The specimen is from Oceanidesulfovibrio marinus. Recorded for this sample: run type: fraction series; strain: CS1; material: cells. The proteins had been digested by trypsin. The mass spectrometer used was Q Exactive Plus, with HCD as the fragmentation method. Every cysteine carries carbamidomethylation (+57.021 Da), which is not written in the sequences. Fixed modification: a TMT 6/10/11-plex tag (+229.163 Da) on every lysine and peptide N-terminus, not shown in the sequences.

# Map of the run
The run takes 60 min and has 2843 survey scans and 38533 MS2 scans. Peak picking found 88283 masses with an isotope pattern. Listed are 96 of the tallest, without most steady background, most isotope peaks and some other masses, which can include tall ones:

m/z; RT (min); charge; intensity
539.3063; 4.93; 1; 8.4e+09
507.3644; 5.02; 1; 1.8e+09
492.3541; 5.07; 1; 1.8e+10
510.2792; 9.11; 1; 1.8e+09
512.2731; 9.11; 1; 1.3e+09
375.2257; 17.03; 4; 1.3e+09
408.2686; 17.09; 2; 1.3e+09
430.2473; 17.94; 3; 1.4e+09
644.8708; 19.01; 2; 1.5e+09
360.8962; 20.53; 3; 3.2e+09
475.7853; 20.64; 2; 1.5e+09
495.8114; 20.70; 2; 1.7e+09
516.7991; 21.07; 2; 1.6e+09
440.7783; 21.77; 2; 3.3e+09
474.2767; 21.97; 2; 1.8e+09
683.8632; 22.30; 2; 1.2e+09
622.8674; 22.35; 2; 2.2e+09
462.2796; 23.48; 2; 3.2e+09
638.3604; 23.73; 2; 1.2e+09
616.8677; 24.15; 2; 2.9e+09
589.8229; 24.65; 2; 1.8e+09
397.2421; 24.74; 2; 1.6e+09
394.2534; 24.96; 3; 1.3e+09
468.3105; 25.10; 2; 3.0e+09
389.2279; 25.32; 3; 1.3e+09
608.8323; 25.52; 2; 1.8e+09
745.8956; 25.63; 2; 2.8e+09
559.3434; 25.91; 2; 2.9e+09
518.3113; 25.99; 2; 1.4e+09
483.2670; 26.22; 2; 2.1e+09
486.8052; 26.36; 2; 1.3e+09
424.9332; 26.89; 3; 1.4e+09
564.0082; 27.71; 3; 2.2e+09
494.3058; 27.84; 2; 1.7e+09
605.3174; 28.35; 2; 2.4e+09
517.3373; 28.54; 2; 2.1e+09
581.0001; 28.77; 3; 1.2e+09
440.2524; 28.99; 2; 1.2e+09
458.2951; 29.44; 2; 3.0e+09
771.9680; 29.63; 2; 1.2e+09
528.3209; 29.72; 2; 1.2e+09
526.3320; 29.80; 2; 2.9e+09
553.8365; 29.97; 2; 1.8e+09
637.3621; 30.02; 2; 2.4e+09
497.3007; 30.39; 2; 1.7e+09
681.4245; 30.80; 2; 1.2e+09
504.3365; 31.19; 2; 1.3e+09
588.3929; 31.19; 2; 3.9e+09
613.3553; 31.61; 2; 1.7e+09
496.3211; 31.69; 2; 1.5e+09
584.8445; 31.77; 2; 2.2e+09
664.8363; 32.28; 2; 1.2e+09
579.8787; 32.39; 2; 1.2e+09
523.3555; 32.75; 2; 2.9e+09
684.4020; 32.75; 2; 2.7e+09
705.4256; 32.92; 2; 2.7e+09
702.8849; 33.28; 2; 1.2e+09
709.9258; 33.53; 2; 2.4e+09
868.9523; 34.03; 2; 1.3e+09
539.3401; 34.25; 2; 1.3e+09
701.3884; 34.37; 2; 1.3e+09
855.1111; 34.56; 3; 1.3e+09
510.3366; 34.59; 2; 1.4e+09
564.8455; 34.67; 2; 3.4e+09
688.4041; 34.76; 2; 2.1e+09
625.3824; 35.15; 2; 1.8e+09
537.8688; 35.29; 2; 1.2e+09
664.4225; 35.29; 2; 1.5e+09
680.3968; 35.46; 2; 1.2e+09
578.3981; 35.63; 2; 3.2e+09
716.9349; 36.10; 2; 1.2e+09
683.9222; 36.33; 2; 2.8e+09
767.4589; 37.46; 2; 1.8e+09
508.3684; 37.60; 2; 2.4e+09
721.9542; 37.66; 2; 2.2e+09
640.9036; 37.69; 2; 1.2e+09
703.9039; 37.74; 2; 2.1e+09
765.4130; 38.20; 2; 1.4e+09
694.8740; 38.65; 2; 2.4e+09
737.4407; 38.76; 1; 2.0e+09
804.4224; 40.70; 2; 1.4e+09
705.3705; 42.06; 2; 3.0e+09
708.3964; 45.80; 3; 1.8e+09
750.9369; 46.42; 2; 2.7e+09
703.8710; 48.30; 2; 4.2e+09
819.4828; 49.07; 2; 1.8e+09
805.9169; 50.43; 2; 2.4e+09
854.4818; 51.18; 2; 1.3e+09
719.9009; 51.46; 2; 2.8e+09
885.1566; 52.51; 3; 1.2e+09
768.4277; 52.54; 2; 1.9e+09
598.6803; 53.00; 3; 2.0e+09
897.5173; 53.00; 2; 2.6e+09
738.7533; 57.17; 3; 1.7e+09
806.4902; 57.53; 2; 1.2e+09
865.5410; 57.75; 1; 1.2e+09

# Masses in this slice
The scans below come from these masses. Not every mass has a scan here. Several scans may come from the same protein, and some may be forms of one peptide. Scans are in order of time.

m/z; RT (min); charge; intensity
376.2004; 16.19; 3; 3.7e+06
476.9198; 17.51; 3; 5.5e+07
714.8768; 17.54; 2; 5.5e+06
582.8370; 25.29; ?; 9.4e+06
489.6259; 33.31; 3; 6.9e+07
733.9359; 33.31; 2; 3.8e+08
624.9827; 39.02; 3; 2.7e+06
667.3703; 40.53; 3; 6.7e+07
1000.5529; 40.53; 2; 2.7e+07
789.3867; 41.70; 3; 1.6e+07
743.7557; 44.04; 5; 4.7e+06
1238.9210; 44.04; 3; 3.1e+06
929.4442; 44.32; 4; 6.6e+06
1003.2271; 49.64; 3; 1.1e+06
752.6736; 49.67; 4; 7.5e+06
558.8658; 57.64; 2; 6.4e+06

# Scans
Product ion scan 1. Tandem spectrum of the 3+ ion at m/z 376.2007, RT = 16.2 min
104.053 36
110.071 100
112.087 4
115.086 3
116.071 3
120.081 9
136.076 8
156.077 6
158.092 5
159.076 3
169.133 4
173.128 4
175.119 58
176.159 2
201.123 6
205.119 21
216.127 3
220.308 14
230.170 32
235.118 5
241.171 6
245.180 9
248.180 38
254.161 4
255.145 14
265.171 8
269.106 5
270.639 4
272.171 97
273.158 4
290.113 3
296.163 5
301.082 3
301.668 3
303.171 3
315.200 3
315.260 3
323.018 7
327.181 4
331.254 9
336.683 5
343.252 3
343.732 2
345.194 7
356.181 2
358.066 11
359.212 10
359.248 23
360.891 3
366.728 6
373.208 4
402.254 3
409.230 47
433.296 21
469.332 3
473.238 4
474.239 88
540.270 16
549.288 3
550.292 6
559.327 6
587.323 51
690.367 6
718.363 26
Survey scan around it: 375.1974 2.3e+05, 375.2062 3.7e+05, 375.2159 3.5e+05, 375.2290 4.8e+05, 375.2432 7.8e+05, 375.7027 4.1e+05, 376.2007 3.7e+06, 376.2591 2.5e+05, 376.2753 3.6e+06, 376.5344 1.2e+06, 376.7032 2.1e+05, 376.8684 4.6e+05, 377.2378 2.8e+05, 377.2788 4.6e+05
Peak labels:
  175.119 y1
  272.171 y2
  409.230 y3
  205.119 y3++
  540.270 y4
  270.639 y4++
  327.181 y5++
  359.212 b1
  474.239 b2
  587.323 b3
  718.363 b4
  158.092 y1-NH3
  254.161 y2-H2O
  255.145 y2-NH3
  559.327 a3
  690.367 a4
  235.118 int(HP)
  269.106 int(MH)
  104.053 imm(M)
  110.071 imm(H)
  112.087 imm(R-NH3)
  230.170 intact tag
Possible peptides:
#1 EDLMHPR (near certain)
Source protein: Uracil permease (DQK91_11475, A0A6P1ZGP3)

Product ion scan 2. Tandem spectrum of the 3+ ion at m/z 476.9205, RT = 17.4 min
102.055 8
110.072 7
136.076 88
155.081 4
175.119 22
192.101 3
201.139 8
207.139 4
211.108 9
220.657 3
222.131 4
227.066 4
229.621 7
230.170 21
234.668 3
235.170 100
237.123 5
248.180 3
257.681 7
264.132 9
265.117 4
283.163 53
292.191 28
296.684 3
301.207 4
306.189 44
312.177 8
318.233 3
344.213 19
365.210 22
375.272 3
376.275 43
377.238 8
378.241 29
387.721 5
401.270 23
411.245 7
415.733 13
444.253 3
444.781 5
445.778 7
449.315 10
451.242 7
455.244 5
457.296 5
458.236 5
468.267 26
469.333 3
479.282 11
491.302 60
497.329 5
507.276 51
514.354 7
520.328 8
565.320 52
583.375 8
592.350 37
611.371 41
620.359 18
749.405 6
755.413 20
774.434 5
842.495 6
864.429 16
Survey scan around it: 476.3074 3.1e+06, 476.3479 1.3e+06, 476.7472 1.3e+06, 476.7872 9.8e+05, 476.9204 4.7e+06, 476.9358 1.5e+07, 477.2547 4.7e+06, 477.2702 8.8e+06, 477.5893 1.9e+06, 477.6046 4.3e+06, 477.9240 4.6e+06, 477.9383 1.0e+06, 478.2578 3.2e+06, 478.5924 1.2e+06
Peak labels:
  175.119 y1
  312.177 y2
  411.245 y3
  468.267 y4
  565.320 y5
  283.163 y5++
  344.213 b1
  507.276 b2
  620.359 b3
  749.405 b4
  864.429 b5
  451.242 y4-NH3
  479.282 a2
  102.055 imm(E)
  110.072 imm(H)
  136.076 imm(Y)
  230.170 intact tag
Possible peptides:
#1 NYIEDPGVHR (near certain)
Source protein: Uracil permease (DQK91_11475, A0A6P1ZGP3)

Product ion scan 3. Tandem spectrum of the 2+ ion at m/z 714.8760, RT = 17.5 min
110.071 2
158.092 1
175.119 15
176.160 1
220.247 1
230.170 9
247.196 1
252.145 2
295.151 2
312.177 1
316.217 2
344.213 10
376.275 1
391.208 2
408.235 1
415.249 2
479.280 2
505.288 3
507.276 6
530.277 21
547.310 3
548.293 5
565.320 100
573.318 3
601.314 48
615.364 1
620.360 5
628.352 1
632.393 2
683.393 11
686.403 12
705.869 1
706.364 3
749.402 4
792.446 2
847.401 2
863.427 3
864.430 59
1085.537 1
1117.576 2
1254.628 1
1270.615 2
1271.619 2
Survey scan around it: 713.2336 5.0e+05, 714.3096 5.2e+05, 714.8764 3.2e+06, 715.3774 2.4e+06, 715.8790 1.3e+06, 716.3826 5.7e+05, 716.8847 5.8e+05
Same neutral mass as scan 2, in a different charge state and at about the same time. Recurring here: that scan's b1, b2, b3, b4, b5, y1, y2 and y5.
Peak labels:
  175.119 y1
  312.177 y2
  565.320 y5
  1085.537 y9
  344.213 b1
  507.276 b2
  620.360 b3
  749.402 b4
  864.430 b5
  1117.576 b8
  1254.628 b9
  158.092 y1-NH3
  295.151 y2-NH3
  548.293 y5-NH3
  847.401 b5-NH3
  316.217 a1
  479.280 a2
  705.869 precursor-H2O++
  706.364 precursor-NH3++
  391.208 int(PGVH)
  110.071 imm(H)
  230.170 intact tag
Possible peptides:
#1 NYIEDPGVHR (near certain)
Source protein: Uracil permease (DQK91_11475, A0A6P1ZGP3)

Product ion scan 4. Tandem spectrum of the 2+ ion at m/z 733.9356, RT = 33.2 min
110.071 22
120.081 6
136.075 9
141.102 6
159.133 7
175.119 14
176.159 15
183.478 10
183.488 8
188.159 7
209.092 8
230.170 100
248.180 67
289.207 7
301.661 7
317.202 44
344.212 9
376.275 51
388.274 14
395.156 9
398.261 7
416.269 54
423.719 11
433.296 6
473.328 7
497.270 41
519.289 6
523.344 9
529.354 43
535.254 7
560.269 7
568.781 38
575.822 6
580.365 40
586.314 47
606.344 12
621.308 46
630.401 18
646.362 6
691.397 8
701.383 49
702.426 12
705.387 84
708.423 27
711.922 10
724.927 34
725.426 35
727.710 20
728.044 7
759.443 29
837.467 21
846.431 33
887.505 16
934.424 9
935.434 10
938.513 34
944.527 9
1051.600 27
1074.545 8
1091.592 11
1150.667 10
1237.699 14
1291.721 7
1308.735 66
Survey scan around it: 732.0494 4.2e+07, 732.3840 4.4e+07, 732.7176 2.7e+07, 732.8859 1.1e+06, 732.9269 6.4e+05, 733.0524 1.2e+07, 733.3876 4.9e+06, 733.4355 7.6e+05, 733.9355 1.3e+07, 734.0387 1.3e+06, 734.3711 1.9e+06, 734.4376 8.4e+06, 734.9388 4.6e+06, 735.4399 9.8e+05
Peak labels:
  376.275 y1
  523.344 y2
  580.365 y3
  708.423 y4
  837.467 y5
  938.513 y6
  1051.600 y7
  1150.667 y8
  317.202 b1
  416.269 b2
  529.354 b3
  630.401 b4
  759.443 b5
  887.505 b6
  944.527 b7
  1091.592 b8
  691.397 y4-NH3
  398.261 b2-H2O
  289.207 a1
  388.274 a2
  724.927 precursor-H2O++
  725.426 precursor-NH3++
  120.081 imm(F)
  230.170 intact tag
Possible peptides:
#1 SVLTEQGFK (near certain)
Source protein: Sirohydrochlorin cobaltochelatase (E8L03_07730, A0ABX6NDZ4)

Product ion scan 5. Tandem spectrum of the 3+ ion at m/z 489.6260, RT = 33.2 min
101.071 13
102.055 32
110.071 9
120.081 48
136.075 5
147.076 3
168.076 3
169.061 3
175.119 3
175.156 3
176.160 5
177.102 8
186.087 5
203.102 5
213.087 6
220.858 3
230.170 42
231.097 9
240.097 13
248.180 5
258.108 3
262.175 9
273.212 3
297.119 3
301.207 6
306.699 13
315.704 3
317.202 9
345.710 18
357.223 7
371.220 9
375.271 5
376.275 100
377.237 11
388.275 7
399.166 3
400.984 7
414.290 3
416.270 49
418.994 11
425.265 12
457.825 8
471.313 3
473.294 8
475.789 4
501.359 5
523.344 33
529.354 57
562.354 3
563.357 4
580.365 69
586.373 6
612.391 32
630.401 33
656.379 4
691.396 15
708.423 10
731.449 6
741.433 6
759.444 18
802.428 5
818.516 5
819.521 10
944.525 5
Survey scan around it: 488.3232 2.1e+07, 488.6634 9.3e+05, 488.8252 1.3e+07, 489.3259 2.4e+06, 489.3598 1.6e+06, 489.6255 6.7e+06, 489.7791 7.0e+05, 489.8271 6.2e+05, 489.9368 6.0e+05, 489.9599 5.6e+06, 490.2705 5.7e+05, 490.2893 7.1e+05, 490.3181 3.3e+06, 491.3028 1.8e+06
The same neutral mass as scan 4, at another charge and at about the same time. The peaks in common include scan 4's b3, b4, b5, b7, y1, y2, y3 and y4.
Peak labels:
  376.275 y1
  523.344 y2
  262.175 y2++
  580.365 y3
  708.423 y4
  317.202 b1
  416.270 b2
  529.354 b3
  630.401 b4
  759.444 b5
  944.525 b7
  562.354 y3-H2O
  691.396 y4-NH3
  612.391 b4-H2O
  741.433 b5-H2O
  388.275 a2
  501.359 a3
  731.449 a5
  186.087 int(QG)
  203.102 int(TE-CO)
  213.087 int(TE-H2O)
  231.097 int(TE)
  240.097 int(EQ-H2O)
  258.108 int(EQ)
  101.071 imm(Q)
  102.055 imm(E)
  120.081 imm(F)
  230.170 intact tag
Possible peptides:
#1 SVLTEQGFK (near certain)
Source protein: Sirohydrochlorin cobaltochelatase (E8L03_07730, A0ABX6NDZ4)

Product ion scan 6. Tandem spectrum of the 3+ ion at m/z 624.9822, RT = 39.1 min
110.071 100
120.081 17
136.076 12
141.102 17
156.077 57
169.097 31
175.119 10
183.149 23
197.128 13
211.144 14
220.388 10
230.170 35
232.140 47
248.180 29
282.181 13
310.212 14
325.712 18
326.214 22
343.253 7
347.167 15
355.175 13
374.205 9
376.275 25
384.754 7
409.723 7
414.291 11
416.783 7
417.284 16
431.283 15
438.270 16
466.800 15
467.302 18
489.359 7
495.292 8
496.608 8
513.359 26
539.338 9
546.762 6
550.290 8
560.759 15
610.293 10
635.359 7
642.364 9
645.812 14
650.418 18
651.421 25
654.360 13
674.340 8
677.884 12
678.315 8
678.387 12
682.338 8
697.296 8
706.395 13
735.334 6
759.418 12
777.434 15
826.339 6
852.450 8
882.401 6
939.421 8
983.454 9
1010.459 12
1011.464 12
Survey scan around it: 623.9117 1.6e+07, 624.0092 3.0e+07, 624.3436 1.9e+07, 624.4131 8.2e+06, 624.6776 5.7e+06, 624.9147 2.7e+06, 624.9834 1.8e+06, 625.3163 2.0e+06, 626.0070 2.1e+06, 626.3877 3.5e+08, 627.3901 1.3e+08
Peak labels:
  156.077 y1
  654.360 y6
  678.315 b4
  735.334 b5
  882.401 b6
  983.454 b7
  560.759 b8++
  610.293 b9++
  645.812 b10++
  682.338 y13-H2O++
  110.071 imm(H)
  120.081 imm(F)
  230.170 intact tag
Possible peptides:
#1 MMADGFTHVAVQSLH (near certain)
Source protein: Sirohydrochlorin cobaltochelatase (E8L03_07730, A0ABX6NDZ4)

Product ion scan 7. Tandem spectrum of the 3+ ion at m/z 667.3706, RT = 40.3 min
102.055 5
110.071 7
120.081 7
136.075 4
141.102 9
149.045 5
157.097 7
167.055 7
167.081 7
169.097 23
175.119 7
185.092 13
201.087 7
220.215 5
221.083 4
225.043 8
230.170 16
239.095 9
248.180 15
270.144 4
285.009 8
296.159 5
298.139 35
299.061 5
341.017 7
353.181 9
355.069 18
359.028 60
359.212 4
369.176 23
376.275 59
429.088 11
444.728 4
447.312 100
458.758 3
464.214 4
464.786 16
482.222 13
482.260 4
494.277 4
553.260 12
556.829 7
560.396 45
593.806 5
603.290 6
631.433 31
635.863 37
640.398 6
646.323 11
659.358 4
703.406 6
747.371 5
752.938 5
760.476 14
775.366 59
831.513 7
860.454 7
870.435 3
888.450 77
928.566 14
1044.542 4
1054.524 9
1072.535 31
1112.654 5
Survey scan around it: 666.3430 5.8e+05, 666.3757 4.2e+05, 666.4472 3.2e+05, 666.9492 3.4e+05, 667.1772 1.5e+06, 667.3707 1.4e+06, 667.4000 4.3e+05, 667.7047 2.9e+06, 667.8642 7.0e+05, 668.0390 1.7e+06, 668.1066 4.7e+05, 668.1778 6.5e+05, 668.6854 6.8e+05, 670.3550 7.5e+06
Peak labels:
  376.275 y1
  447.312 y2
  560.396 y3
  631.433 y4
  760.476 y5
  831.513 y6
  928.566 y7
  464.786 y7++
  1112.654 y9
  556.829 y9++
  359.212 b1
  646.323 b4
  775.366 b5
  888.450 b6
  1072.535 b8
  870.435 b6-H2O
  1054.524 b8-H2O
  747.371 a5
  860.454 a6
  1044.542 a8
  141.102 int(PA-CO)
  157.097 int(PS-CO)
  167.081 int(PS-H2O)
  169.097 int(PA)
  185.092 int(PS)
  201.087 int(AE)
  298.139 int(PAE)
  353.181 int(PSPA)
  369.176 int(PAEA)
  482.222 int(PSPAE)
  482.260 int(PAEAL)
  553.260 int(PSPAEA)
  102.055 imm(E)
  230.170 intact tag
Possible peptides:
#1 ETGEELPSPAEALAK (near certain)
Source protein: Sirohydrochlorin cobaltochelatase (E8L03_07730, A0ABX6NDZ4)

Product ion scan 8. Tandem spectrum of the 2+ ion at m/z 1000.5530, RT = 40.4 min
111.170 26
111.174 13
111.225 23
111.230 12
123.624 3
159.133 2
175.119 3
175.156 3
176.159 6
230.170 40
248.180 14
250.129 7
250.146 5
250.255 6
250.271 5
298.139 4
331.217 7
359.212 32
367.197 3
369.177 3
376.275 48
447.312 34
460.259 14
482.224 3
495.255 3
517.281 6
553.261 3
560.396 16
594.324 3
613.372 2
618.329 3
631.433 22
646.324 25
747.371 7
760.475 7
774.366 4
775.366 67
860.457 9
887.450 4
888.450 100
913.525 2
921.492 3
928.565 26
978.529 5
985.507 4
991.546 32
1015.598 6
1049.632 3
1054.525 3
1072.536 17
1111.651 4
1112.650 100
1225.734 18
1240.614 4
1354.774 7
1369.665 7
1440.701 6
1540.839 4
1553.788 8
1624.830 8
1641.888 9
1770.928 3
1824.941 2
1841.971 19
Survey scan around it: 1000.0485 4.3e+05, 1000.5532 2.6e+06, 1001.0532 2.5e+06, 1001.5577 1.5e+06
The same neutral mass as scan 7, in a different charge state and at about the same time. Shared peaks include scan 7's b8, y1, y2, y3, y4, y5, y7 and y9.
Peak labels:
  376.275 y1
  447.312 y2
  560.396 y3
  631.433 y4
  760.475 y5
  928.565 y7
  1015.598 y8
  1112.650 y9
  1225.734 y10
  613.372 y10++
  1354.774 y11
  1540.839 y13
  1641.888 y14
  359.212 b1
  460.259 b2
  517.281 b3
  646.324 b4
  775.366 b5
  888.450 b6
  985.507 b7
  1072.536 b8
  1240.614 b10
  1369.665 b11
  1440.701 b12
  1553.788 b13
  1624.830 b14
  1054.525 b8-H2O
  331.217 a1
  618.329 a4
  747.371 a5
  860.457 a6
  991.546 precursor-H2O++
  298.139 int(PAE)
  369.177 int(PAEA)
  482.224 int(PSPAE)
  553.261 int(PSPAEA)
  230.170 intact tag
Possible peptides:
#1 ETGEELPSPAEALAK (near certain)
Source protein: Sirohydrochlorin cobaltochelatase (E8L03_07730, A0ABX6NDZ4)

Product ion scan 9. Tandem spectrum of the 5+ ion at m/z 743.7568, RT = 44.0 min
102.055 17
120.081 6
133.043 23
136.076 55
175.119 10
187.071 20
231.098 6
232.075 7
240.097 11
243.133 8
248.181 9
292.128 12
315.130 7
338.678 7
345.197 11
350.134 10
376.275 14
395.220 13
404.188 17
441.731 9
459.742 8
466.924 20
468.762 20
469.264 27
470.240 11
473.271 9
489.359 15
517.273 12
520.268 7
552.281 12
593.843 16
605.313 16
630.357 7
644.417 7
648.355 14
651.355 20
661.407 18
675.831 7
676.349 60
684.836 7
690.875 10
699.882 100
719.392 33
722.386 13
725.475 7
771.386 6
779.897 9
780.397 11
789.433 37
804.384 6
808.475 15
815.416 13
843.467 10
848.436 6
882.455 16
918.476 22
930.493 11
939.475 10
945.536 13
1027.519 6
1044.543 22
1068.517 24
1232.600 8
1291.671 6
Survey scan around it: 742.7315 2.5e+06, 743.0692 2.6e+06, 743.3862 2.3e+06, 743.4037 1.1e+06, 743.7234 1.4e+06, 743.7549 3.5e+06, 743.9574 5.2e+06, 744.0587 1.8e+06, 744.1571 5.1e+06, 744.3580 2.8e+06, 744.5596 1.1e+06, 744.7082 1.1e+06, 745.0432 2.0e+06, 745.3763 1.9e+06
Peak labels:
  376.275 y1
  489.359 y2
  661.407 y4
  808.475 y5
  945.536 y6
  473.271 y6++
  593.843 y9++
  651.355 y10++
  699.882 y11++
  466.924 y11+++
  779.897 y12++
  520.268 y12+++
  815.416 y13++
  345.197 b1
  605.313 b3
  676.349 b4
  789.433 b5
  918.476 b6
  1232.600 b9
  690.875 y11-H2O++
  771.386 y12-NH3++
  648.355 a4
  187.071 int(GE)
  231.098 int(TE)
  232.075 int(AC)
  243.133 int(LE)
  292.128 int(YQ)
  315.130 int(EQG)
  350.134 int(GEY)
  102.055 imm(E)
  120.081 imm(F)
  133.043 imm(C(cam))
  136.076 imm(Y)
  780.397 y12++ isotope
Possible peptides:
#1 DPYALEQGEYQTACTEACPN[+0.9840]GAIHFGDLK (near certain)
Source protein: 4Fe-4S dicluster domain-containing protein (E8L03_08250, A0ABX6NH36)

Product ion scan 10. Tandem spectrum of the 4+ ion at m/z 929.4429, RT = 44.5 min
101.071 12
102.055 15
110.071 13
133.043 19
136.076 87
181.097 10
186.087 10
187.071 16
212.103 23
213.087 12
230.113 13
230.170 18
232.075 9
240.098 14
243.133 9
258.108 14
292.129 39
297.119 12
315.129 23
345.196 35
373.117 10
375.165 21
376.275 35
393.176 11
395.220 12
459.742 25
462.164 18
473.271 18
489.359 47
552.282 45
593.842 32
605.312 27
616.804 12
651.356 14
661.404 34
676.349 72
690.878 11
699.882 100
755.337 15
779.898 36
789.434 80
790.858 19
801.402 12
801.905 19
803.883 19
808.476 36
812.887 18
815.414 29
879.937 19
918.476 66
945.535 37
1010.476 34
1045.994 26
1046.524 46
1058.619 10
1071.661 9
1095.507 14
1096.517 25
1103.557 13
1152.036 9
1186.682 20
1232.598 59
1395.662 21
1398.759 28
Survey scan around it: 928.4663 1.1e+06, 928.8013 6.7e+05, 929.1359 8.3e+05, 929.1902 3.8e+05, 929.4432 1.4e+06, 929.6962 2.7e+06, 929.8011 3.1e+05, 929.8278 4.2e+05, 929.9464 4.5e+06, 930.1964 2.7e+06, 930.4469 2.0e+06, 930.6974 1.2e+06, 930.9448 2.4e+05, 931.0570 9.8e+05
The same neutral mass as scan 9, at another charge and at about the same time. Shared peaks include scan 9's y5, y6, y6++, y9++, y10++, y11++, y12++ and y13++.
Peak labels:
  376.275 y1
  489.359 y2
  661.404 y4
  808.476 y5
  945.535 y6
  473.271 y6++
  1058.619 y7
  1186.682 y9
  593.842 y9++
  651.356 y10++
  1398.759 y11
  699.882 y11++
  779.898 y12++
  815.414 y13++
  879.937 y14++
  1010.476 y16++
  1045.994 y17++
  1096.517 y18++
  345.196 b1
  605.312 b3
  676.349 b4
  789.434 b5
  918.476 b6
  1103.557 b8
  1232.598 b9
  1395.662 b10
  690.878 y11-H2O++
  1152.036 y19-NH3++
  186.087 int(QG)
  187.071 int(GE)
  212.103 int(QT-H2O)
  213.087 int(PN[+0.9840])
  230.113 int(QT)
  232.075 int(AC)
  240.098 int(EQ-H2O)
  243.133 int(LE)
  258.108 int(EQ)
  292.129 int(YQ)
  297.119 int(EQG-H2O)
  315.129 int(EQG)
  373.117 int(CPN[+0.9840])
  375.165 int(YQT-H2O)
  393.176 int(YQT)
  462.164 int(ACTE)
  101.071 imm(Q)
  102.055 imm(E)
  110.071 imm(H)
  133.043 imm(C(cam))
  136.076 imm(Y)
  230.170 intact tag
Possible peptides:
#1 DPYALEQGEYQTACTEACPN[+0.9840]GAIHFGDLK (near certain)
Source protein: 4Fe-4S dicluster domain-containing protein (E8L03_08250, A0ABX6NH36)

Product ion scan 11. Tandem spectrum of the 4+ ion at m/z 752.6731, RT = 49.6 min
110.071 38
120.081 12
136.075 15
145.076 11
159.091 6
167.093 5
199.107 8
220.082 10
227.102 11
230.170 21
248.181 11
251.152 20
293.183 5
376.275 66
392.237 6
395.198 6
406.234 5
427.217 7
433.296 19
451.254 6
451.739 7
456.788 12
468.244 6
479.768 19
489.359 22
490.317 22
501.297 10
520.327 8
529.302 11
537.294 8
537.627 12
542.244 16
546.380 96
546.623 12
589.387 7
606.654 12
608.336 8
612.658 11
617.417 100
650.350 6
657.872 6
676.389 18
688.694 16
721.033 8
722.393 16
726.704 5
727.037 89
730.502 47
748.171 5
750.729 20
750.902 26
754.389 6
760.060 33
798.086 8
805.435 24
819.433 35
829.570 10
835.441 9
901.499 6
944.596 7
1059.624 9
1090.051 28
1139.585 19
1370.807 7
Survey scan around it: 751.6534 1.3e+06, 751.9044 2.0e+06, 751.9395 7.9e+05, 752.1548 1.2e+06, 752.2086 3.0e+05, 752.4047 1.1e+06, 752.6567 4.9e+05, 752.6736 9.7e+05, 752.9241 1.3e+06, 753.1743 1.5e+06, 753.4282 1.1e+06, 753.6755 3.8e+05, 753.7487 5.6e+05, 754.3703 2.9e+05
Peak labels:
  376.275 y1
  489.359 y2
  546.380 y3
  617.417 y4
  730.502 y5
  829.570 y6
  944.596 y7
  1059.624 y8
  1370.807 y11
  501.297 b2
  251.152 b2++
  406.234 b5++
  479.768 b6++
  529.302 b7++
  608.336 b9++
  657.872 b10++
  722.393 b11++
  750.902 b12++
  819.433 b13++
  546.623 b13+++
  612.658 b15+++
  650.350 b16+++
  688.694 b17+++
  1090.051 b18++
  727.037 b18+++
  1139.585 b19++
  760.060 b19+++
  748.171 precursor-H2O++++
  199.107 int(PT)
  427.217 int(PTLD)
  542.244 int(PTLDD)
  110.071 imm(H)
  120.081 imm(F)
  230.170 intact tag
Possible peptides:
#1 RDPNVFVGTVEGHPTLDDVIAGLK (near certain)
Source protein: Sirohydrochlorin cobaltochelatase (E8L03_07730, A0ABX6NDZ4)
Likely interfering peptide: M[+15.9949]VTVPGALEYSEFVGGK/3 at m/z 753.41, with y2 433.296, y3 490.317, y4 589.387, b4 676.389, b7 901.499

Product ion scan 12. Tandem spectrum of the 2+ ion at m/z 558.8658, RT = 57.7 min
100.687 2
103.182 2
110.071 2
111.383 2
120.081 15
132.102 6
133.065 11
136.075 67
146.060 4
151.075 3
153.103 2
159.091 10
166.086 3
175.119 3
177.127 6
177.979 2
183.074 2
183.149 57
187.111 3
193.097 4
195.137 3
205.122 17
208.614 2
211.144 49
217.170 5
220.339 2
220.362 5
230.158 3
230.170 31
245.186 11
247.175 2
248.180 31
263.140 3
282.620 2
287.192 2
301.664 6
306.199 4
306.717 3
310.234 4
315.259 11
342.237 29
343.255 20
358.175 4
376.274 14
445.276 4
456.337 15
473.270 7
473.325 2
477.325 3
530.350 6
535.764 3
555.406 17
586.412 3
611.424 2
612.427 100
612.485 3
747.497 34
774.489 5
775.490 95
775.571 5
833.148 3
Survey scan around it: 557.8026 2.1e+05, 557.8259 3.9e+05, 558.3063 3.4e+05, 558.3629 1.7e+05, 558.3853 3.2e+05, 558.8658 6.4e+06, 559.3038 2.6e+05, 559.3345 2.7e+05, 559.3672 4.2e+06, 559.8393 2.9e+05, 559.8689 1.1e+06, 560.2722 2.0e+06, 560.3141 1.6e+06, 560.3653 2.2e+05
Peak labels:
  132.102 y1
  245.186 y2
  342.237 y3
  343.255 b1
  456.337 b2
  555.406 b3
  612.427 b4
  775.490 b5
  315.259 a1
  747.497 a5
  183.149 int(PL-CO)
  211.144 int(PL)
  136.075 imm(Y)
  230.170 intact tag
Possible peptides:
#1 ILVGYPLL (near certain)
Source protein: Sirohydrochlorin cobaltochelatase (E8L03_07730, A0ABX6NDZ4)

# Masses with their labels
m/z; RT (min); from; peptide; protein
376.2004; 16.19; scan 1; EDLMHPR; Uracil permease (A0A6P1ZGP3)
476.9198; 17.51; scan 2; NYIEDPGVHR; Uracil permease (A0A6P1ZGP3)
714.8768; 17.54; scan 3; NYIEDPGVHR; Uracil permease (A0A6P1ZGP3)
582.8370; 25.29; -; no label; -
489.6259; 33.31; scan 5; SVLTEQGFK; Sirohydrochlorin cobaltochelatase (A0ABX6NDZ4)
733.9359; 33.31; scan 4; SVLTEQGFK; Sirohydrochlorin cobaltochelatase (A0ABX6NDZ4)
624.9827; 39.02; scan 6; MMADGFTHVAVQSLH; Sirohydrochlorin cobaltochelatase (A0ABX6NDZ4)
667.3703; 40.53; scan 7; ETGEELPSPAEALAK; Sirohydrochlorin cobaltochelatase (A0ABX6NDZ4)
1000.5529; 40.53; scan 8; ETGEELPSPAEALAK; Sirohydrochlorin cobaltochelatase (A0ABX6NDZ4)
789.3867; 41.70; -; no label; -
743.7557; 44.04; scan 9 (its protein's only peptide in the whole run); DPYALEQGEYQTACTEACPN[+0.9840]GAIHFGDLK; 4Fe-4S dicluster domain-containing protein (A0ABX6NH36) (rests on one peptide)
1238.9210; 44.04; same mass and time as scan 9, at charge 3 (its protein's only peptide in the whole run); DPYALEQGEYQTACTEACPN[+0.9840]GAIHFGDLK; 4Fe-4S dicluster domain-containing protein (A0ABX6NH36) (rests on one peptide)
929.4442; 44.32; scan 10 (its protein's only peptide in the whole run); DPYALEQGEYQTACTEACPN[+0.9840]GAIHFGDLK; 4Fe-4S dicluster domain-containing protein (A0ABX6NH36) (rests on one peptide)
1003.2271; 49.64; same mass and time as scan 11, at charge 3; RDPNVFVGTVEGHPTLDDVIAGLK; Sirohydrochlorin cobaltochelatase (A0ABX6NDZ4)
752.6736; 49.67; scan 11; RDPNVFVGTVEGHPTLDDVIAGLK; Sirohydrochlorin cobaltochelatase (A0ABX6NDZ4)
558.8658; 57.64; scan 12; ILVGYPLL; Sirohydrochlorin cobaltochelatase (A0ABX6NDZ4)

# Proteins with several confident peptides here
- Scans 1, 2 and 3: 2 peptides of Uracil permease (DQK91_11475, A0A6P1ZGP3). These scans cover residues 254-263 and 356-362 of its 418 residues.
- Scans 4, 5, 6, 7, 8, 11 and 12: 5 peptides of Sirohydrochlorin cobaltochelatase (E8L03_07730, A0ABX6NDZ4). These scans cover residues 95-124, 151-158, 210-233 and 267-275 of its 305 residues.